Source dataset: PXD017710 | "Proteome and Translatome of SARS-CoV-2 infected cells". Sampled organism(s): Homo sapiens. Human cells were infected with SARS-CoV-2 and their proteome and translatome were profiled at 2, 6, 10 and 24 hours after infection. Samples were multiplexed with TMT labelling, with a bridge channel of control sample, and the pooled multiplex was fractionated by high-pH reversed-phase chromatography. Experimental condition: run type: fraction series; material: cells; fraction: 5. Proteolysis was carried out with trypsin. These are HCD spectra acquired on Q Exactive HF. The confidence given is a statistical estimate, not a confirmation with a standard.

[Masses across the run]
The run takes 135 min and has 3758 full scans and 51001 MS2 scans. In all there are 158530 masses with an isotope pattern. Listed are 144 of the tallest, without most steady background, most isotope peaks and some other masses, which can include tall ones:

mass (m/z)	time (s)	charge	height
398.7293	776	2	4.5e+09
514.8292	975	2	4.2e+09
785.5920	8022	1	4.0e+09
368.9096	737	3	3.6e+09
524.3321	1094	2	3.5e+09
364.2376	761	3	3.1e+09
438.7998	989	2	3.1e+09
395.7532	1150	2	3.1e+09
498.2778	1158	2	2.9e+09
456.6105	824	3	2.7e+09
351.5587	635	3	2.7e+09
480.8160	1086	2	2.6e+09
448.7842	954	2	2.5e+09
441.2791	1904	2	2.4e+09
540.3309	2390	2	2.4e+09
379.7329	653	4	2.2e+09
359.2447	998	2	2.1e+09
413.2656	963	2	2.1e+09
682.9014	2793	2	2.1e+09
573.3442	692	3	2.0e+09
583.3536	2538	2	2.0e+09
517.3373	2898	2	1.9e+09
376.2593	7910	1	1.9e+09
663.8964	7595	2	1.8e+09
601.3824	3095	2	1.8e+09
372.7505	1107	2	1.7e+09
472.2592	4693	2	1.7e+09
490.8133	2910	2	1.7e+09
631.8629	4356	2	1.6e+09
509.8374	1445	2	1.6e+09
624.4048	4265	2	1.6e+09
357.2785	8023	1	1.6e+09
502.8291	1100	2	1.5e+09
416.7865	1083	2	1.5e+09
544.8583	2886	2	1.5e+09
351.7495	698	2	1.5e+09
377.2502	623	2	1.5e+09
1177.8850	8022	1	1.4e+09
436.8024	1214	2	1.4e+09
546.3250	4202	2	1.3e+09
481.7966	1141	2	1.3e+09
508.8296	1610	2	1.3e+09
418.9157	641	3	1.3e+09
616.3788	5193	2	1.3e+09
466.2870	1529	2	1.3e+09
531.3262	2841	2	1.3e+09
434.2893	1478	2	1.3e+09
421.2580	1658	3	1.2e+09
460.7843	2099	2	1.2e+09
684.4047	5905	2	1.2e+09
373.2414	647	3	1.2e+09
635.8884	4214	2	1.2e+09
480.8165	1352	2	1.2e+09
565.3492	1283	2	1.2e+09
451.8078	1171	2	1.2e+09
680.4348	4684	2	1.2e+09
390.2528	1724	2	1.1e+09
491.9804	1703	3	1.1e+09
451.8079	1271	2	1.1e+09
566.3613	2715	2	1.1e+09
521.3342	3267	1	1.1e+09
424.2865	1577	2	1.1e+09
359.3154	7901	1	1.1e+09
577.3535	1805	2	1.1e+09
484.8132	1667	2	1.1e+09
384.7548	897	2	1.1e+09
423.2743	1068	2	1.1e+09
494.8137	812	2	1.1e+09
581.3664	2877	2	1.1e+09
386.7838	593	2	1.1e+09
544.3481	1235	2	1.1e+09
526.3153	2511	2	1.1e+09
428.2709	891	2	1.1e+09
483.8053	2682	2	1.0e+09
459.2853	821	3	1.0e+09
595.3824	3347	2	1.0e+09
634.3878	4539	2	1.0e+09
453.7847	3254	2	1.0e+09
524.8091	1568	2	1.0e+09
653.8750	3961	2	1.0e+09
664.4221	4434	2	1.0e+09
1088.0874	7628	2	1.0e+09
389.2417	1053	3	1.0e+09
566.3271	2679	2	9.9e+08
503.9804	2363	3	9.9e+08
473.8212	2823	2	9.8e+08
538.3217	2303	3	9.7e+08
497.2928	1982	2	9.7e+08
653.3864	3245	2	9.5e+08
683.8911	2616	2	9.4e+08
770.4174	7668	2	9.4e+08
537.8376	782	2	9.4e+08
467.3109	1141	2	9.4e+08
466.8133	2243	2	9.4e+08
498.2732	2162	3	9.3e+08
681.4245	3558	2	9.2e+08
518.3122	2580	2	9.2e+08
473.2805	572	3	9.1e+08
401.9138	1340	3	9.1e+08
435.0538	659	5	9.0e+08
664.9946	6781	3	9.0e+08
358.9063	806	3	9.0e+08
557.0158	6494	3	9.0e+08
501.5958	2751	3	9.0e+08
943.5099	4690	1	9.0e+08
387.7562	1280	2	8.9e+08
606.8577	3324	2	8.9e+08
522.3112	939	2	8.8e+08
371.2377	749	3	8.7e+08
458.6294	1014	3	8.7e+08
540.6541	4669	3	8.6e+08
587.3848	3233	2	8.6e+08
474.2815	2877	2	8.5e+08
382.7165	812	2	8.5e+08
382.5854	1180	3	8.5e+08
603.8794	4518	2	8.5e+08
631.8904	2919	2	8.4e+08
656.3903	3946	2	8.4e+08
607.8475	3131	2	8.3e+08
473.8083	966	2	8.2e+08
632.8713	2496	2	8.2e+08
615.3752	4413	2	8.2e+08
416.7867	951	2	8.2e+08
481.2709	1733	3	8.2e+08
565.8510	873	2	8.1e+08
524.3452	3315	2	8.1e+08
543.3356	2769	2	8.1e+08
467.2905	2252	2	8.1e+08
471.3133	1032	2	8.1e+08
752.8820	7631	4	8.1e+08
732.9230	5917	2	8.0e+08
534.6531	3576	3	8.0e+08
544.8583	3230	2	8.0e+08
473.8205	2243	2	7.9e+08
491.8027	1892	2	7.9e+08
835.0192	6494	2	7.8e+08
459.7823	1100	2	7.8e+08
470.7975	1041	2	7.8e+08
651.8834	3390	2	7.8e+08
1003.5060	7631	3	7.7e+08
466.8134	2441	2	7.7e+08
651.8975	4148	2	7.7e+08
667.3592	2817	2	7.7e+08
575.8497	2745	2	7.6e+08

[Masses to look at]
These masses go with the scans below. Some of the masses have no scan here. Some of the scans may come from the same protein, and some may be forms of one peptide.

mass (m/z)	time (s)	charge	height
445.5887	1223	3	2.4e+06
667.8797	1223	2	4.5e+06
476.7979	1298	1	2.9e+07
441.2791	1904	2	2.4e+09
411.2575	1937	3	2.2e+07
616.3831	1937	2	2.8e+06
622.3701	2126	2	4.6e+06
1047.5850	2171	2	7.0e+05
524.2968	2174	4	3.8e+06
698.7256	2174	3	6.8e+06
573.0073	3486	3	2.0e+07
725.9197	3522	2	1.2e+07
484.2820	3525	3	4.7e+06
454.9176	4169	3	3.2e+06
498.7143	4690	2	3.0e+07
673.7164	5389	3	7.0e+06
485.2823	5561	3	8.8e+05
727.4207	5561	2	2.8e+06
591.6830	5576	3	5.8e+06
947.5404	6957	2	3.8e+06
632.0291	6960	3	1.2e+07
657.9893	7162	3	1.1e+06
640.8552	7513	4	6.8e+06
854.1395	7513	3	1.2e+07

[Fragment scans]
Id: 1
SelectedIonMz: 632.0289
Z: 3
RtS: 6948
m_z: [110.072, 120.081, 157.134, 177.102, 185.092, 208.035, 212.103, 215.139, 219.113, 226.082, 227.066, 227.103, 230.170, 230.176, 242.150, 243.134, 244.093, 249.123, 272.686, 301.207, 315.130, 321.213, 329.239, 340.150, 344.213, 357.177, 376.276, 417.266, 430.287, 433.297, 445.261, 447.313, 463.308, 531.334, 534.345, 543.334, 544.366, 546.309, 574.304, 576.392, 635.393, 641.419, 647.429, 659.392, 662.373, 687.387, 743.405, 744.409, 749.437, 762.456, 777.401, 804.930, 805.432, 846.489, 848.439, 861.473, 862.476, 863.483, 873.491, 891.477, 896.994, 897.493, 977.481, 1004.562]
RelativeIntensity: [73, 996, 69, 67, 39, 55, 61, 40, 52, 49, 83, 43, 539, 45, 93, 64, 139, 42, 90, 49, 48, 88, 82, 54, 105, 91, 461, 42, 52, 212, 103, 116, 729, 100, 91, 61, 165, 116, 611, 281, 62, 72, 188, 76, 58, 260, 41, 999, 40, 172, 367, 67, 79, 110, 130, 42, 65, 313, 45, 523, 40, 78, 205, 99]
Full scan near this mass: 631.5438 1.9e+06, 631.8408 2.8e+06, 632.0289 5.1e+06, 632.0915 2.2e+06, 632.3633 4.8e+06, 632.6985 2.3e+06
Peak assignments:
imm. F 120.081
int(EI-CO) 215.139
tag ion 230.170
int(LQ) 242.150
int(EI) 243.134
int(QD) 244.093
int(QDA) 315.130
b1 344.213
int(LQD) 357.177
y1 376.276
a2 417.266
b2 445.261
y2 463.308
a3 546.309
b3 574.304
y3 576.392
y4 647.429
a4 659.392
b4 687.387
b5 744.409
y5 762.456
a6 863.483
y6-NH3 873.491
b6 891.477
b7 1004.562
Likeliest peptide: [+229.1629]-NTEIGFLQDALSK[+229.1629]
ID confidence: firm
Protein: Aspartate--tRNA ligase, mitochondrial (DARS2, Q6PI48)

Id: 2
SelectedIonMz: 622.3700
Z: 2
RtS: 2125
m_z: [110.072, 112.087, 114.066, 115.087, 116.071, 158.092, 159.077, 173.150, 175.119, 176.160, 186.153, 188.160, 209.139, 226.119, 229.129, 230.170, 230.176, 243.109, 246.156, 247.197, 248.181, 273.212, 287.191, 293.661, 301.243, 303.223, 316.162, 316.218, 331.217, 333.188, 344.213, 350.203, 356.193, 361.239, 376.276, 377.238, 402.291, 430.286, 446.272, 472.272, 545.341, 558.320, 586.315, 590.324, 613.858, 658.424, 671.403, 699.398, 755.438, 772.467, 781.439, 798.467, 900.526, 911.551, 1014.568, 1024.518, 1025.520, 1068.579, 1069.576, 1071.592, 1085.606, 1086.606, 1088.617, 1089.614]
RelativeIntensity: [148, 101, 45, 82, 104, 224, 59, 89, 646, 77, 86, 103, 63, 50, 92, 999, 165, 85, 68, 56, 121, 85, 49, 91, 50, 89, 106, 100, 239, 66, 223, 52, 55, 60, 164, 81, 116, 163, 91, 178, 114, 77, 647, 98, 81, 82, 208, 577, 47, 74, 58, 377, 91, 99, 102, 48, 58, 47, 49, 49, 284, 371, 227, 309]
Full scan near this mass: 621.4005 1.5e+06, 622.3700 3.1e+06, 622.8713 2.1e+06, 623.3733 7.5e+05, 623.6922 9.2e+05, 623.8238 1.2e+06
Peak assignments:
imm. R-NH3 112.087
y1-NH3 158.092
int(SA) 159.077
y1 175.119
y2-NH3 229.129
tag ion 230.170
int(QN) 243.109
y2 246.156
y3-NH3 316.162
a1 316.218
y3 333.188
b1 344.213
int(QNI) 356.193
y4 446.272
b2 472.272
y5 545.341
a3 558.320
b3 586.315
precursor-NH3++ 613.858
y6 658.424
a4 671.403
b4 699.398
y7-NH3 755.438
y7 772.467
b5-NH3 781.439
b5 798.467
y8 900.526
b6 911.551
Likeliest peptide: [+229.1629]-NQNIVLSAR
ID confidence: firm
Protein: NBAS subunit of NRZ tethering complex (NBAS, A2RRP1)

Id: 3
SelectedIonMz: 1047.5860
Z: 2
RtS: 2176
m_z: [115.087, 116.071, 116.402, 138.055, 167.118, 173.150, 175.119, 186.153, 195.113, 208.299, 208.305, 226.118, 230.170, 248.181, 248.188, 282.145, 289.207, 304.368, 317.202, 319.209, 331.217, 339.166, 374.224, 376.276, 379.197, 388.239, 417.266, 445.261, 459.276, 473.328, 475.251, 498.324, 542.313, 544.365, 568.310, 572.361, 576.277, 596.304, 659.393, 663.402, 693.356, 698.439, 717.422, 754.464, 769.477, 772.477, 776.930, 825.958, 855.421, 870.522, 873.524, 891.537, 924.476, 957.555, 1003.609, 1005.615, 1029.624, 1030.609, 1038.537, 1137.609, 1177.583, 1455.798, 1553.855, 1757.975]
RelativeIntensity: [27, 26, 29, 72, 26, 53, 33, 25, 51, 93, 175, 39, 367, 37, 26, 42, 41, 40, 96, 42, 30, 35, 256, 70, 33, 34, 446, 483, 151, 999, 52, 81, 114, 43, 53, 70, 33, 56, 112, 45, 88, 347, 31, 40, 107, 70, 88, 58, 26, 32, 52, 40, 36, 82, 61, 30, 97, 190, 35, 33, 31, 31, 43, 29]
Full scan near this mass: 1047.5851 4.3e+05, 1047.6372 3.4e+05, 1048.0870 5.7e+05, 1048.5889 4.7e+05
Peak assignments:
int(PP-CO) 167.118
int(PP) 195.113
int(PQ) 226.118
tag ion 230.170
int(PPS) 282.145
a1 289.207
b1 317.202
int(PPSG) 339.166
b2 374.224
y1 376.276
int(PPPS) 379.197
a3 417.266
b3 445.261
y2 473.328
b4 542.313
y4 698.439
y5 769.477
y14++ 776.930
y6 870.522
y7 957.555
b10 1038.537
b11 1137.609
y13 1455.798
Likeliest peptide: [+229.1629]-SGAPPPSGSAVSTAPQPK[+229.1629]
ID confidence: firm
Protein: SRSF protein kinase 1 (SRPK1, Q96SB4)

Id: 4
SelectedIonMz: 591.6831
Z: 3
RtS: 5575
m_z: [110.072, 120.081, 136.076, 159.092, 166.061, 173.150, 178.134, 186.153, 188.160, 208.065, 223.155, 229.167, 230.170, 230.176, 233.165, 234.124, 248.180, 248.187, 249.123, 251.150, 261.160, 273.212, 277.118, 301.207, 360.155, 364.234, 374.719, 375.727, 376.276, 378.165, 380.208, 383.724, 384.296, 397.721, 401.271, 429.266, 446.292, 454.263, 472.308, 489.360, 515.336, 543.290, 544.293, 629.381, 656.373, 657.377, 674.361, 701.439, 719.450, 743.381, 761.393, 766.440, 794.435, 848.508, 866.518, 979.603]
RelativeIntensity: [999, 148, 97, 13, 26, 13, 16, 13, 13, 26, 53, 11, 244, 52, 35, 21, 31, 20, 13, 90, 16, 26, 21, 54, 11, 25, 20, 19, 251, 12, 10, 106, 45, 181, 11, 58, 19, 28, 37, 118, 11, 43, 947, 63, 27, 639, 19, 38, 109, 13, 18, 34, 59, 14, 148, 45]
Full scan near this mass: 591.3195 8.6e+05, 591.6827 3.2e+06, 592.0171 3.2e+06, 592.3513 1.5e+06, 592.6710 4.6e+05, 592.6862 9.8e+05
Peak assignments:
imm. H 110.072
imm. F 120.081
int(LH-CO) 223.155
tag ion 230.170
int(LF-CO) 233.165
int(FE-CO) 249.123
int(LH) 251.150
int(LF) 261.160
a1 273.212
int(FE) 277.118
b1 301.207
int(FET-H2O) 360.155
int(LHL) 364.234
y1 376.276
int(FET) 378.165
b5++ 397.721
a2 401.271
b2 429.266
b6++ 454.263
y2 489.360
b3 544.293
a4 629.381
b4 657.377
y4-H2O 701.439
y4 719.450
a5 766.440
b5 794.435
y5-H2O 848.508
y5 866.518
y6 979.603
Likeliest peptide: [+229.1629]-AQDLHLFETLK[+229.1629]
ID confidence: firm
Protein: NBAS subunit of NRZ tethering complex (NBAS, A2RRP1)

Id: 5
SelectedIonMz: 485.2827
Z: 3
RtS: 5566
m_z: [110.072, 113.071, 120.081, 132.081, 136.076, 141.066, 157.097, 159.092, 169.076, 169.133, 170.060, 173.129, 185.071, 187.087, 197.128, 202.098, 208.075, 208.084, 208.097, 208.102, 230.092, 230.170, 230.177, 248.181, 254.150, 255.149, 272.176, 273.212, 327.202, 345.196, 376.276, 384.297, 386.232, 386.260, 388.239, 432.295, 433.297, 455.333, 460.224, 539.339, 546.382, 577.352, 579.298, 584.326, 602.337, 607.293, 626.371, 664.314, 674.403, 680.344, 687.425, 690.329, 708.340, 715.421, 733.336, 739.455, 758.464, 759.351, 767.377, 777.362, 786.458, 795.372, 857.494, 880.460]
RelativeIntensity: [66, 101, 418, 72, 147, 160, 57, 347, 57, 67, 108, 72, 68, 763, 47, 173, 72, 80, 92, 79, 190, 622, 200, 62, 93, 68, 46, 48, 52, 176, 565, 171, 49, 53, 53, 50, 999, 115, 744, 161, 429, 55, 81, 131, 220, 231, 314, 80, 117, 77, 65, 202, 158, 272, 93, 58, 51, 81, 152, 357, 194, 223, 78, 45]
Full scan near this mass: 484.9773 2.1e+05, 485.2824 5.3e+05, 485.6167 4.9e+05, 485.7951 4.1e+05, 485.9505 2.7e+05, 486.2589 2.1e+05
Peak assignments:
imm. F 120.081
tag ion 230.170
b1 345.196
y1 376.276
y2 433.297
b2 460.224
y3 546.382
a3 579.298
b3 607.293
a4 680.344
b4-H2O 690.329
b4 708.340
a5 767.377
b5-H2O 777.362
b5 795.372
Likeliest peptide: [+229.1629]-DDFTSIIGK[+229.1629]
ID confidence: firm
Protein: NBAS subunit of NRZ tethering complex (NBAS, A2RRP1)

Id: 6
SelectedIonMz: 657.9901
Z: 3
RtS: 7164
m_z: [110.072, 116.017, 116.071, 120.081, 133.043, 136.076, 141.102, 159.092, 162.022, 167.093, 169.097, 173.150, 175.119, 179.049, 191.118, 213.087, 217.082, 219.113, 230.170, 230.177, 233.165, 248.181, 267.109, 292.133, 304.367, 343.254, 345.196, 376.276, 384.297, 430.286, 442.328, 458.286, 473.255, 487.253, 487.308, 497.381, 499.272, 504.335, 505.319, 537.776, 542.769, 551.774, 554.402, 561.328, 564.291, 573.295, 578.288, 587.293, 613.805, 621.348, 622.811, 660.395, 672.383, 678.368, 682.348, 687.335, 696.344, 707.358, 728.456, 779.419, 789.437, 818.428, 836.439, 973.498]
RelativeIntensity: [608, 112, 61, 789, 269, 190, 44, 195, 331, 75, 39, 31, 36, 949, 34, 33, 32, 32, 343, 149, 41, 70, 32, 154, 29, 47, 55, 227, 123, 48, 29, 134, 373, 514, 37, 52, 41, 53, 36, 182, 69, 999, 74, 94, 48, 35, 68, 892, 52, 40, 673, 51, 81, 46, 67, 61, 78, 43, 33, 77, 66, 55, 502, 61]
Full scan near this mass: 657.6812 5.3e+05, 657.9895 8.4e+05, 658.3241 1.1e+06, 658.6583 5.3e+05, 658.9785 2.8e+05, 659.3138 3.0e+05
Peak assignments:
imm. H 110.072
imm. F 120.081
imm. C(cam) 133.043
imm. Y 136.076
y1 179.049
int(AF-CO) 191.118
int(AF) 219.113
tag ion 230.170
int(HE) 267.109
y2 292.133
b1 343.254
a2 430.286
b2 458.286
b7++ 487.253
b8-H2O++ 542.769
b8++ 551.774
b9-H2O++ 578.288
b9++ 587.293
b10-H2O++ 613.805
b3 621.348
b10++ 622.811
b4 678.368
b11-H2O++ 687.335
b11++ 696.344
b5 779.419
b6-H2O 818.428
b6 836.439
b7 973.498
Likeliest peptide: [+229.1629]-IDYGTGHEAAFAAFLC[+57.0215]
ID confidence: firm
Protein: Serine/threonine-protein phosphatase 2A activator (PTPA, Q15257)

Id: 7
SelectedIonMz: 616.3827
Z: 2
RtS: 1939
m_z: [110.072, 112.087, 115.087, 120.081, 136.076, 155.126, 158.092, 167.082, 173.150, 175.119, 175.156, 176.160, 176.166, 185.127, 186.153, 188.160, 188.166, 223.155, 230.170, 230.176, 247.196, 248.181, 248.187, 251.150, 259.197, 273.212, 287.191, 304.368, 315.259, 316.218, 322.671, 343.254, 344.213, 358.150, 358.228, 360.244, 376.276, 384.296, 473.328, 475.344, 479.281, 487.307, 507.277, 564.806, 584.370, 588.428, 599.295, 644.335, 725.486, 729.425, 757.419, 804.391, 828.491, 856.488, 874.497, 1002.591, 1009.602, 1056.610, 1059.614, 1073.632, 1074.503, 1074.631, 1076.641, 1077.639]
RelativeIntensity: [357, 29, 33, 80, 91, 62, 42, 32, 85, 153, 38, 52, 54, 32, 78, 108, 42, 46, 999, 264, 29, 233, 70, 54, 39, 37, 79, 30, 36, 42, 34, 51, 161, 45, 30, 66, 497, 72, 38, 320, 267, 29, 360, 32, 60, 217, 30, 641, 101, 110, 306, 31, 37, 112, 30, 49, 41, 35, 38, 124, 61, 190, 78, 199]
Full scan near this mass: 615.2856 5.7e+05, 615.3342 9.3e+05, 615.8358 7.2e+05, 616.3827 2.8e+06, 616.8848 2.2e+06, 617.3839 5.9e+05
Peak assignments:
imm. H 110.072
imm. Y 136.076
int(HL-CO) 223.155
tag ion 230.170
int(HL) 251.150
a1 259.197
b1 287.191
a2 316.218
b4++ 322.671
b2 344.213
int(GYH) 358.150
y1 376.276
y2 475.344
a3 479.281
b3 507.277
y3 588.428
b4 644.335
y4 725.486
a5 729.425
b5 757.419
a6 828.491
b6 856.488
Likeliest peptide: [+229.1629]-GGYHLVK[+229.1629]
ID confidence: firm
Protein: SRSF protein kinase 1 (SRPK1, Q96SB4)

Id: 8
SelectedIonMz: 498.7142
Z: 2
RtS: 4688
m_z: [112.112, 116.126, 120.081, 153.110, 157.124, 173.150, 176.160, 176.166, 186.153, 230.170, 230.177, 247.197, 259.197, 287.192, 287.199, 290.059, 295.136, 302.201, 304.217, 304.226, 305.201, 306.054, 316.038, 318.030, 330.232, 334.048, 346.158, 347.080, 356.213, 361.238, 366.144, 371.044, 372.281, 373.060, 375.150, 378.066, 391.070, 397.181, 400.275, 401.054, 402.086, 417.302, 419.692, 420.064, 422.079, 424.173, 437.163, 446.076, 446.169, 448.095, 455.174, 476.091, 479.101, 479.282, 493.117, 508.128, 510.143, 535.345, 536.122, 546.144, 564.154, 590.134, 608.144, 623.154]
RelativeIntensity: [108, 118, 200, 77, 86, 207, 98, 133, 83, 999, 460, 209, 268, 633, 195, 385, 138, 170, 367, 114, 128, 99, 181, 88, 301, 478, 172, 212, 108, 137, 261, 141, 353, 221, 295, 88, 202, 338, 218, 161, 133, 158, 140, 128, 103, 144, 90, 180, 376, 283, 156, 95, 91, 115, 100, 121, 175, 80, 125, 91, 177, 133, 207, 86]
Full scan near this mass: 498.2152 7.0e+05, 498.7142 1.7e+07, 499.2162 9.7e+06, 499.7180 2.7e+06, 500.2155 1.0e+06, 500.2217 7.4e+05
Peak assignments: no ion series assigned
Likeliest peptide: unassigned

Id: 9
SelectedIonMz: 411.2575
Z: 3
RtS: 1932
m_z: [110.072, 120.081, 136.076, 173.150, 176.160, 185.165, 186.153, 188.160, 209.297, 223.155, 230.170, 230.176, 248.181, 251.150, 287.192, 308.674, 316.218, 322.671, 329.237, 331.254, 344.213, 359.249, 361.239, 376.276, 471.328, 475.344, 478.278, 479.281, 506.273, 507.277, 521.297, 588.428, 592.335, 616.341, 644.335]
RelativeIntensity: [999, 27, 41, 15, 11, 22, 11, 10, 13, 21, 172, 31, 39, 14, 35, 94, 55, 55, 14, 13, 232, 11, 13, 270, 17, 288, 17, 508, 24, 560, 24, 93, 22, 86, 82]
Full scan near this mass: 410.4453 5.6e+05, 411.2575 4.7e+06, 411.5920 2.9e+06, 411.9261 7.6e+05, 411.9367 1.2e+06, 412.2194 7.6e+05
Same neutral mass as scan 7, in a different charge state and at about the same time. The peaks in common include scan 7's b1, b2, b3, b4, b4++, y1, y2 and y3.
Peak assignments:
imm. H 110.072
imm. Y 136.076
int(HL-CO) 223.155
tag ion 230.170
int(HL) 251.150
b1 287.192
a2 316.218
b4++ 322.671
b2 344.213
y1-NH3 359.249
y1 376.276
y2 475.344
a3 479.281
b3 507.277
y3 588.428
a4 616.341
b4 644.335
Likeliest peptide: [+229.1629]-GGYHLVK[+229.1629]
ID confidence: firm
Protein: SRSF protein kinase 1 (SRPK1, Q96SB4)

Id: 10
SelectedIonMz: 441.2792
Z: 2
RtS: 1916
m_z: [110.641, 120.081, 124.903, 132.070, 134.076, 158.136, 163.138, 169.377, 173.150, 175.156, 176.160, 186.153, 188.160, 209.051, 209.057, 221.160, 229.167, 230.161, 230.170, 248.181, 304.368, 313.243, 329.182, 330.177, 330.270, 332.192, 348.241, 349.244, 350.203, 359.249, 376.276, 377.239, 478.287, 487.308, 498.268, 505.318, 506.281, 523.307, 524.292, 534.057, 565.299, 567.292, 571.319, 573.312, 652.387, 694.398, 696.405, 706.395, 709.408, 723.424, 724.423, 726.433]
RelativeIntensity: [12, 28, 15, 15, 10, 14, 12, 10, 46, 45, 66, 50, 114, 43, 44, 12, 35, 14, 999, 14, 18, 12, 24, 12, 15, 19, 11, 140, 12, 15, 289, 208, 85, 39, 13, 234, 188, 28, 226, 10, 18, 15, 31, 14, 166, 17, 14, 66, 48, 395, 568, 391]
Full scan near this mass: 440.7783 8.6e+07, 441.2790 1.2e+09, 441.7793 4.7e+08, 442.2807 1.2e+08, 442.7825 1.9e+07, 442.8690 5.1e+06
Peak assignments: no ion series assigned
Likeliest peptide: no confident match

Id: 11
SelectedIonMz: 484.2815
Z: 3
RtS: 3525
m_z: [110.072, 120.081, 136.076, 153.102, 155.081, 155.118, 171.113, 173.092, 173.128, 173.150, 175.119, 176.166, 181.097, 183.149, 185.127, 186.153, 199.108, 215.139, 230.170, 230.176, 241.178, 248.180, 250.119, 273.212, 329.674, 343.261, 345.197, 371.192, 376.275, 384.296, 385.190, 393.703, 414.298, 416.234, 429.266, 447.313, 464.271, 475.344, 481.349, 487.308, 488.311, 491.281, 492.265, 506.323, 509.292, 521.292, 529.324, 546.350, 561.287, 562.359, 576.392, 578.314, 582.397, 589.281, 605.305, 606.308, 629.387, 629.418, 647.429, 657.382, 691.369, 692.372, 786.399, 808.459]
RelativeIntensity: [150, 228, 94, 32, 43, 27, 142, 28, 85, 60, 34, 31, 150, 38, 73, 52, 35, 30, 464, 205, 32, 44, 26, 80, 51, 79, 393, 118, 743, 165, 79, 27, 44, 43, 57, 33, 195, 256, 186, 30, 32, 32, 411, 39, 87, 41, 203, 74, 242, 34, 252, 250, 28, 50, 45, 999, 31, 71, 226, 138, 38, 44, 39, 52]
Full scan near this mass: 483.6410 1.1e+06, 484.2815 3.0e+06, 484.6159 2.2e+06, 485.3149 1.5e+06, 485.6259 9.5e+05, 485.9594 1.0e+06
Peak assignments:
imm. F 120.081
int(TA-H2O) 155.081
int(PT-CO) 171.113
int(TA) 173.092
int(PT-H2O) 181.097
int(PT) 199.108
tag ion 230.170
b1 345.197
int(PTAT) 371.192
y1 376.275
a2 464.271
y2 475.344
b2 492.265
y3 576.392
a3 578.314
b3-NH3 589.281
b3 606.308
y4-H2O 629.418
y4 647.429
b5-H2O 786.399
Likeliest peptide: [+229.1629]-DFNPTATVK[+229.1629]
ID confidence: firm
Protein: Hexokinase-1 (HK1, P19367)

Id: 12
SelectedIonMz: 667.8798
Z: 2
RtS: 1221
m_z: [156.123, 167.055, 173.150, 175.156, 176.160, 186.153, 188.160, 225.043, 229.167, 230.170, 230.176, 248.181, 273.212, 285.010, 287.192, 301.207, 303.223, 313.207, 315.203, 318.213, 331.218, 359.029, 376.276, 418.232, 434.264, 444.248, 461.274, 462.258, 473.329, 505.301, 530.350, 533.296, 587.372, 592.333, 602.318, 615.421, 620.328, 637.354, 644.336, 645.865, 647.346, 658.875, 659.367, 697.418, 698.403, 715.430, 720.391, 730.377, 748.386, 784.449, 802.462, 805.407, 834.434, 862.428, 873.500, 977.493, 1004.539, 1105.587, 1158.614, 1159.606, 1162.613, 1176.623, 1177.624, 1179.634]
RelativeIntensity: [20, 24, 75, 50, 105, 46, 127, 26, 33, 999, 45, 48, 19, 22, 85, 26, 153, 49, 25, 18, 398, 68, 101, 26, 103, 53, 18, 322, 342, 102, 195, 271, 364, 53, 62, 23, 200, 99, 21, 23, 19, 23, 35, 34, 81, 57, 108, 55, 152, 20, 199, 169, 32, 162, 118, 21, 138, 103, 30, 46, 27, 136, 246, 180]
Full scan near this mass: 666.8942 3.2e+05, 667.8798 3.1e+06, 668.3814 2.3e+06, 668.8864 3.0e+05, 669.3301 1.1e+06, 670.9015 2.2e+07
Peak assignments:
tag ion 230.170
a1 303.223
b1 331.218
y1 376.276
a2 434.264
b2-H2O 444.248
b2 462.258
y2 473.329
a3 505.301
y3 530.350
b3 533.296
y4 587.372
a4 592.333
b4-H2O 602.318
b4 620.328
precursor-H2O++ 658.875
precursor-NH3++ 659.367
y5-NH3 698.403
y5 715.430
a5 720.391
b5-H2O 730.377
b5 748.386
y6-H2O 784.449
y6 802.462
b6 805.407
a7 834.434
b7 862.428
y7 873.500
y8 1004.539
Likeliest peptide: [+229.1629]-TMASQGGPK[+229.1629]
ID confidence: firm
Protein: Conserved oligomeric Golgi complex subunit 3 (COG3, Q96JB2)

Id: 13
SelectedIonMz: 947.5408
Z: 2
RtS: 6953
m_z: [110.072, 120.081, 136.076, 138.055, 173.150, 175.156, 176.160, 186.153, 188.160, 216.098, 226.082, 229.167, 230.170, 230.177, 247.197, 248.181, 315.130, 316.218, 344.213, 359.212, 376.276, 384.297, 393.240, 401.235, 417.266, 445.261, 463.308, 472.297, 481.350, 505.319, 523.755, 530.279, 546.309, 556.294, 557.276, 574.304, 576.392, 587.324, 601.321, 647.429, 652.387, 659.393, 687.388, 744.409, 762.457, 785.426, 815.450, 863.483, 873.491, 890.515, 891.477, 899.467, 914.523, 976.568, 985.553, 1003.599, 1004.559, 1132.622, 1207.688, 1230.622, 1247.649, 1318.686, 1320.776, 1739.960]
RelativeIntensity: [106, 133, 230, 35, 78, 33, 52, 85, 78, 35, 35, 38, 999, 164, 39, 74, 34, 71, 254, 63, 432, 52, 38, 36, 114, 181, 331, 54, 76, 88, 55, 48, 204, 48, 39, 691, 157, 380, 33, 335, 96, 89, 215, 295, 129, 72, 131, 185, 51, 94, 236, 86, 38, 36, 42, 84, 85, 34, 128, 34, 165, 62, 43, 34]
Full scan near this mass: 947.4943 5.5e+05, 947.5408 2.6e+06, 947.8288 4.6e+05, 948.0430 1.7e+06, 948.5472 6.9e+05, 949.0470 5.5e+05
The same neutral mass as scan 1, in a different charge state and at about the same time. The peaks in common include that scan's b5, b6, b7, y1, y2, y3, y4 and y5.
Peak assignments:
imm. F 120.081
tag ion 230.170
int(QDA) 315.130
a1 316.218
b1 344.213
y1 376.276
a2 417.266
b2 445.261
y2 463.308
a3 546.309
b3-H2O 556.294
b3-NH3 557.276
b3 574.304
y3 576.392
y4 647.429
a4 659.393
b4 687.388
b5 744.409
y5 762.457
a6 863.483
y6-NH3 873.491
y6 890.515
b6 891.477
a7 976.568
y7 1003.599
b7 1004.559
b8 1132.622
y9 1207.688
b9-NH3 1230.622
b9 1247.649
b10 1318.686
y10 1320.776
Likeliest peptide: [+229.1629]-NTEIGFLQDALSK[+229.1629]
ID confidence: firm
Protein: Aspartate--tRNA ligase, mitochondrial (DARS2, Q6PI48)

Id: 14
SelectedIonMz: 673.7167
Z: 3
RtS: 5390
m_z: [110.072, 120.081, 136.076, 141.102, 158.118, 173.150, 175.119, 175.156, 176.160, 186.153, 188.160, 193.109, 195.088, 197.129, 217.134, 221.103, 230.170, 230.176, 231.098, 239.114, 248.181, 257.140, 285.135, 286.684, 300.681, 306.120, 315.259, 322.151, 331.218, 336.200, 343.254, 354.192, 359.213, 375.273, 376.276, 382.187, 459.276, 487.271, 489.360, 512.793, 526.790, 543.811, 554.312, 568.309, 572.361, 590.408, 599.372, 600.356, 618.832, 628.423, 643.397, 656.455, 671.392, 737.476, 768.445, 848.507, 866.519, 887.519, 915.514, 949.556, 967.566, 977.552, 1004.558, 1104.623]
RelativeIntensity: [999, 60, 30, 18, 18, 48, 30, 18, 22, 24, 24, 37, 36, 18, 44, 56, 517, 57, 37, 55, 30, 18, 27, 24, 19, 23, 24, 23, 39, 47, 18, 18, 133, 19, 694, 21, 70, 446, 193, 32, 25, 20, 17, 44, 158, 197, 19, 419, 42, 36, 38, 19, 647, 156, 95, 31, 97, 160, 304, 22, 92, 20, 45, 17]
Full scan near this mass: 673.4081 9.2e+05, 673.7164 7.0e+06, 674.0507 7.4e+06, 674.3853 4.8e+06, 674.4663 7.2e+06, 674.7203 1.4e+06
Peak assignments:
imm. H 110.072
imm. F 120.081
int(HT-H2O) 221.103
tag ion 230.170
int(TE) 231.098
int(HT) 239.114
int(FH-CO) 257.140
int(FH) 285.135
a1 331.218
b1 359.213
y1 376.276
int(PFH) 382.187
a2 459.276
b2 487.271
y2 489.360
b7++ 526.790
y7-H2O++ 543.811
y12+++ 554.312
b8-H2O++ 568.309
a3 572.361
y3 590.408
b3 600.356
a4 643.397
b4 671.392
y4 737.476
b5 768.445
y5-H2O 848.507
y5 866.519
a6 887.519
b6 915.514
y6-H2O 949.556
y6 967.566
y7 1104.623
Likeliest peptide: [+229.1629]-EQIAPFHTEFTIK[+229.1629]
ID confidence: firm
Protein: Conserved oligomeric Golgi complex subunit 3 (COG3, Q96JB2)

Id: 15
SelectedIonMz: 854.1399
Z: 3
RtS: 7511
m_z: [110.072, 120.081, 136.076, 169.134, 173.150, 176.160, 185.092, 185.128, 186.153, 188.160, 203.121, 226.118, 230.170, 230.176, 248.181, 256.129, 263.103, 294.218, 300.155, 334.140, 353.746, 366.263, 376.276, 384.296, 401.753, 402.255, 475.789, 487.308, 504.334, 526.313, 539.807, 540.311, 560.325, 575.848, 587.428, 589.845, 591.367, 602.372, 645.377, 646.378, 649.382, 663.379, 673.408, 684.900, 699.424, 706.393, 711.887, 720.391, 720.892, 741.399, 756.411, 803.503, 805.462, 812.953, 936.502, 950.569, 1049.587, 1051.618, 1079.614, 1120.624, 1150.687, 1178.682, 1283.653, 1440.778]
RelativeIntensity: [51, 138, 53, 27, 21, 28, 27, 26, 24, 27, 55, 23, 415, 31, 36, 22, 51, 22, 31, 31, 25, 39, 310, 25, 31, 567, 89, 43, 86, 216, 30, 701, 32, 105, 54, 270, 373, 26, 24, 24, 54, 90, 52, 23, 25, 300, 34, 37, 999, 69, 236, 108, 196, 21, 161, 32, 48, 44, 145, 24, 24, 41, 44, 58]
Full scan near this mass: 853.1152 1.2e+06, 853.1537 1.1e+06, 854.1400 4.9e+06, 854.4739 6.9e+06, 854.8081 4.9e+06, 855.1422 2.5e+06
Peak assignments:
imm. F 120.081
int(AL) 185.128
tag ion 230.170
int(DF) 263.103
b1++ 294.218
int(DAL) 300.155
int(FDA) 334.140
y1 376.276
b3++ 402.255
b4++ 475.789
y2-NH3 487.308
y2 504.334
b5++ 540.311
b1 587.428
b6++ 589.845
y3 591.367
b7++ 663.379
y4 706.393
b8-H2O++ 711.887
b8++ 720.892
y11++ 741.399
b9++ 756.411
b3 803.503
y5 805.462
b10++ 812.953
y6 936.502
b4 950.569
y7 1049.587
a5 1051.618
b5 1079.614
y8 1120.624
a6 1150.687
b6 1178.682
b8 1440.778
Likeliest peptide: [+229.1629]-K[+229.1629]TDFEVFDALMVDSQK[+229.1629]
ID confidence: firm
Protein: 5'-AMP-activated protein kinase subunit beta-1 (PRKAB1, Q9Y478)

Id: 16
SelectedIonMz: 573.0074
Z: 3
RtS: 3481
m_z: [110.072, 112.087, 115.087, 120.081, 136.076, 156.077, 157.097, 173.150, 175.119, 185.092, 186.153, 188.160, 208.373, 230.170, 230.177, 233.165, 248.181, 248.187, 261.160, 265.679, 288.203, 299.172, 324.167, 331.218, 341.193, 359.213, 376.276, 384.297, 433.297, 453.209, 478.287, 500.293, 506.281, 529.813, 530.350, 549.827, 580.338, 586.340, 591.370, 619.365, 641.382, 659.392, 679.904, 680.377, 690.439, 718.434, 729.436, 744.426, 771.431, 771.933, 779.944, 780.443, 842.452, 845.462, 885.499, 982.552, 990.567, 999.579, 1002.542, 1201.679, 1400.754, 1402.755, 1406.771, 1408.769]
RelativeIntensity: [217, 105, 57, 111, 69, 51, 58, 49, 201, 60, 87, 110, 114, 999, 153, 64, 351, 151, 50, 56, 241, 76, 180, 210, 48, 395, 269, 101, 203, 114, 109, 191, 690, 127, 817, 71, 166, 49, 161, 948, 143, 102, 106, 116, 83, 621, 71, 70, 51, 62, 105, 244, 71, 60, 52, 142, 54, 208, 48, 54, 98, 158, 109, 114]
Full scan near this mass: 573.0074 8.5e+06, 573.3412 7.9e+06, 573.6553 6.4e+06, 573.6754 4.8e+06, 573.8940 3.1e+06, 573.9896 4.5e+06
Peak assignments:
imm. R-NH3 112.087
imm. F 120.081
int(PS-CO) 157.097
int(PS) 185.092
tag ion 230.170
int(FL-CO) 233.165
int(FL) 261.160
y3++ 265.679
a1 331.218
int(PSR) 341.193
b1 359.213
y1 376.276
y2 433.297
a2 478.287
y7++ 500.293
b2 506.281
b7++ 529.813
y3 530.350
y8++ 549.827
a3 591.370
b3 619.365
y4-H2O 641.382
y4 659.392
y10++ 679.904
a4 690.439
b4 718.434
y6-NH3 885.499
y7-NH3 982.552
y7 999.579
Likeliest peptide: [+229.1629]-EFLVPSREPGK[+229.1629]
ID confidence: firm
Protein: Aspartate--tRNA ligase, mitochondrial (DARS2, Q6PI48)

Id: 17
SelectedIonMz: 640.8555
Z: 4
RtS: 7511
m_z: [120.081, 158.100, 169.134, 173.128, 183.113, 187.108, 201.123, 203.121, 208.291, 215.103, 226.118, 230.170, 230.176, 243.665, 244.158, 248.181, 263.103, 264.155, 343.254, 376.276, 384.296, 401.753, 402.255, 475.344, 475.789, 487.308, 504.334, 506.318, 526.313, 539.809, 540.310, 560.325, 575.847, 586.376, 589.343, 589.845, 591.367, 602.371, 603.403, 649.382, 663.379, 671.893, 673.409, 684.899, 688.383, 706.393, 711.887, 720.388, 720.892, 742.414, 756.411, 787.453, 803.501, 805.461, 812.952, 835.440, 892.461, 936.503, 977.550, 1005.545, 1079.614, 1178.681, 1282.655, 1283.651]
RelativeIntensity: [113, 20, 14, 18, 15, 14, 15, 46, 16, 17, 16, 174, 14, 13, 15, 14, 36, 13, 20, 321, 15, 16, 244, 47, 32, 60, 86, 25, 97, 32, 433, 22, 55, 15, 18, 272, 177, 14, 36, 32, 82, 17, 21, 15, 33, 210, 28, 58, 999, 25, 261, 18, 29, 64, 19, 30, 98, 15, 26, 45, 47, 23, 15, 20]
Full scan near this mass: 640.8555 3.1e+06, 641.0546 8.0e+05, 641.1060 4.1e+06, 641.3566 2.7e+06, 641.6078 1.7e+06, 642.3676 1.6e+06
Same neutral mass as scan 15, at another charge and at about the same time. Recurring here: scan 15's b9++, b10++, y1, y2, y3, y4, y5 and y6.
Peak assignments:
imm. F 120.081
int(VD-CO) 187.108
int(VD) 215.103
tag ion 230.170
y2-NH3++ 244.158
int(DF) 263.103
y1 376.276
b3++ 402.255
b4++ 475.789
y2-NH3 487.308
y2 504.334
b5++ 540.310
b6++ 589.845
y3 591.367
b7++ 663.379
y4-H2O 688.383
y4 706.393
b8-H2O++ 711.887
b8++ 720.892
b9++ 756.411
y5-H2O 787.453
b3 803.501
y5 805.461
b10++ 812.952
y6 936.503
b5 1079.614
b6 1178.681
Likeliest peptide: [+229.1629]-K[+229.1629]TDFEVFDALMVDSQK[+229.1629]
ID confidence: firm
Protein: 5'-AMP-activated protein kinase subunit beta-1 (PRKAB1, Q9Y478)

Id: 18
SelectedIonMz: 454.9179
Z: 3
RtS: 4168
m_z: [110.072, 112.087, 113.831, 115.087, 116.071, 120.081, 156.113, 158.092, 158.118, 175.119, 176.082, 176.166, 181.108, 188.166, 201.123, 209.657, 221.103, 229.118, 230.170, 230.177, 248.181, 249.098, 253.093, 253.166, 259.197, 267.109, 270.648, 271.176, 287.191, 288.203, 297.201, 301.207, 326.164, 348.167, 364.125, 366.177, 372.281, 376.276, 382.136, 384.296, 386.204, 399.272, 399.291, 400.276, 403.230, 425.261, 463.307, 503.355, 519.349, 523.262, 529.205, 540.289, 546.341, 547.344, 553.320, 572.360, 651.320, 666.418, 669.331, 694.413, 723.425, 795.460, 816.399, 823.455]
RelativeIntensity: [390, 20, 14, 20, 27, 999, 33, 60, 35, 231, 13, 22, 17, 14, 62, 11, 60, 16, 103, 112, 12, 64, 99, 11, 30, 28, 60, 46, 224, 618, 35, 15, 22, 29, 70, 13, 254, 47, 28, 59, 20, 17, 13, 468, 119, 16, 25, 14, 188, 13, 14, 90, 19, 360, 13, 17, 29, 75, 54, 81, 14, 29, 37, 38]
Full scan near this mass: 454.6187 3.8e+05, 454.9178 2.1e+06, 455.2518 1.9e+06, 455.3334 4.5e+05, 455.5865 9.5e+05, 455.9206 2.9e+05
Peak assignments:
imm. H 110.072
imm. R-NH3 112.087
imm. F 120.081
y1-NH3 158.092
y1 175.119
int(DL-CO) 201.123
int(DL) 229.118
tag ion 230.170
int(EH-H2O) 249.098
int(HD) 253.093
a1 259.197
int(EH) 267.109
y4++ 270.648
y2-NH3 271.176
b1 287.191
y2 288.203
y5-H2O++ 326.164
int(EHD-H2O) 364.125
int(HDL) 366.177
a2 372.281
int(EHD) 382.136
y3-NH3 386.204
b2 400.276
y3 403.230
a3 519.349
y4-NH3 523.262
int(FEHD) 529.205
y4 540.289
b3 547.344
y5-H2O 651.320
a4 666.418
y5 669.331
b4 694.413
a5 795.460
y6 816.399
b5 823.455
Likeliest peptide: [+229.1629]-GLFFEHDLR
ID confidence: firm
Protein: Protein CASC3 (CASC3, O15234)

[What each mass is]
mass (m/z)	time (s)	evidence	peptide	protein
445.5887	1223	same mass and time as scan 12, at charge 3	[+229.1629]-TMASQGGPK[+229.1629]	COG3
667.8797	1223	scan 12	[+229.1629]-TMASQGGPK[+229.1629]	COG3
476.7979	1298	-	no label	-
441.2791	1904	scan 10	no label	-
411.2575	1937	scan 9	[+229.1629]-GGYHLVK[+229.1629]	SRPK1
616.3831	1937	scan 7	[+229.1629]-GGYHLVK[+229.1629]	SRPK1
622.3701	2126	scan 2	[+229.1629]-NQNIVLSAR	NBAS
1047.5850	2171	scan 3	[+229.1629]-SGAPPPSGSAVSTAPQPK[+229.1629]	SRPK1
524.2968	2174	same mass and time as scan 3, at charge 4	[+229.1629]-SGAPPPSGSAVSTAPQPK[+229.1629]	SRPK1
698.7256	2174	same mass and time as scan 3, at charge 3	[+229.1629]-SGAPPPSGSAVSTAPQPK[+229.1629]	SRPK1
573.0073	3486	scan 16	[+229.1629]-EFLVPSREPGK[+229.1629]	DARS2
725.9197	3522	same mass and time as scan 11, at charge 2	[+229.1629]-DFNPTATVK[+229.1629]	HK1
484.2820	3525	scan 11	[+229.1629]-DFNPTATVK[+229.1629]	HK1
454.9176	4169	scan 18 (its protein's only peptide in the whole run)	[+229.1629]-GLFFEHDLR	CASC3 (rests on one peptide)
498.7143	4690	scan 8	no label	-
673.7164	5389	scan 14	[+229.1629]-EQIAPFHTEFTIK[+229.1629]	COG3
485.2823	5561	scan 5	[+229.1629]-DDFTSIIGK[+229.1629]	NBAS
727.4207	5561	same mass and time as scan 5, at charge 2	[+229.1629]-DDFTSIIGK[+229.1629]	NBAS
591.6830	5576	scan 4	[+229.1629]-AQDLHLFETLK[+229.1629]	NBAS
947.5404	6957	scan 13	[+229.1629]-NTEIGFLQDALSK[+229.1629]	DARS2
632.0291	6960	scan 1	[+229.1629]-NTEIGFLQDALSK[+229.1629]	DARS2
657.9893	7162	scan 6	[+229.1629]-IDYGTGHEAAFAAFLC[+57.0215]	PTPA
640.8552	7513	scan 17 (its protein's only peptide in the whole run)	[+229.1629]-K[+229.1629]TDFEVFDALMVDSQK[+229.1629]	PRKAB1 (rests on one peptide)
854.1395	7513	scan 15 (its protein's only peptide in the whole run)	[+229.1629]-K[+229.1629]TDFEVFDALMVDSQK[+229.1629]	PRKAB1 (rests on one peptide)

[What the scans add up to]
- Scans 1, 13 and 16: 2 peptides of Aspartate--tRNA ligase, mitochondrial (DARS2, Q6PI48). These scans cover residues 225-235 and 350-362 of its 645 residues.
- Scans 2, 4 and 5: 3 peptides of NBAS subunit of NRZ tethering complex (NBAS, A2RRP1). These scans cover residues 116-124, 722-730 and 1723-1733 of its 2371 residues.
- Scans 3, 7 and 9: 2 peptides of SRSF protein kinase 1 (SRPK1, Q96SB4). These scans cover residues 65-71 and 241-258 of its 655 residues.
- Scans 12 and 14: 2 peptides of Conserved oligomeric Golgi complex subunit 3 (COG3, Q96JB2). These scans cover residues 621-633 and 724-732 of its 828 residues.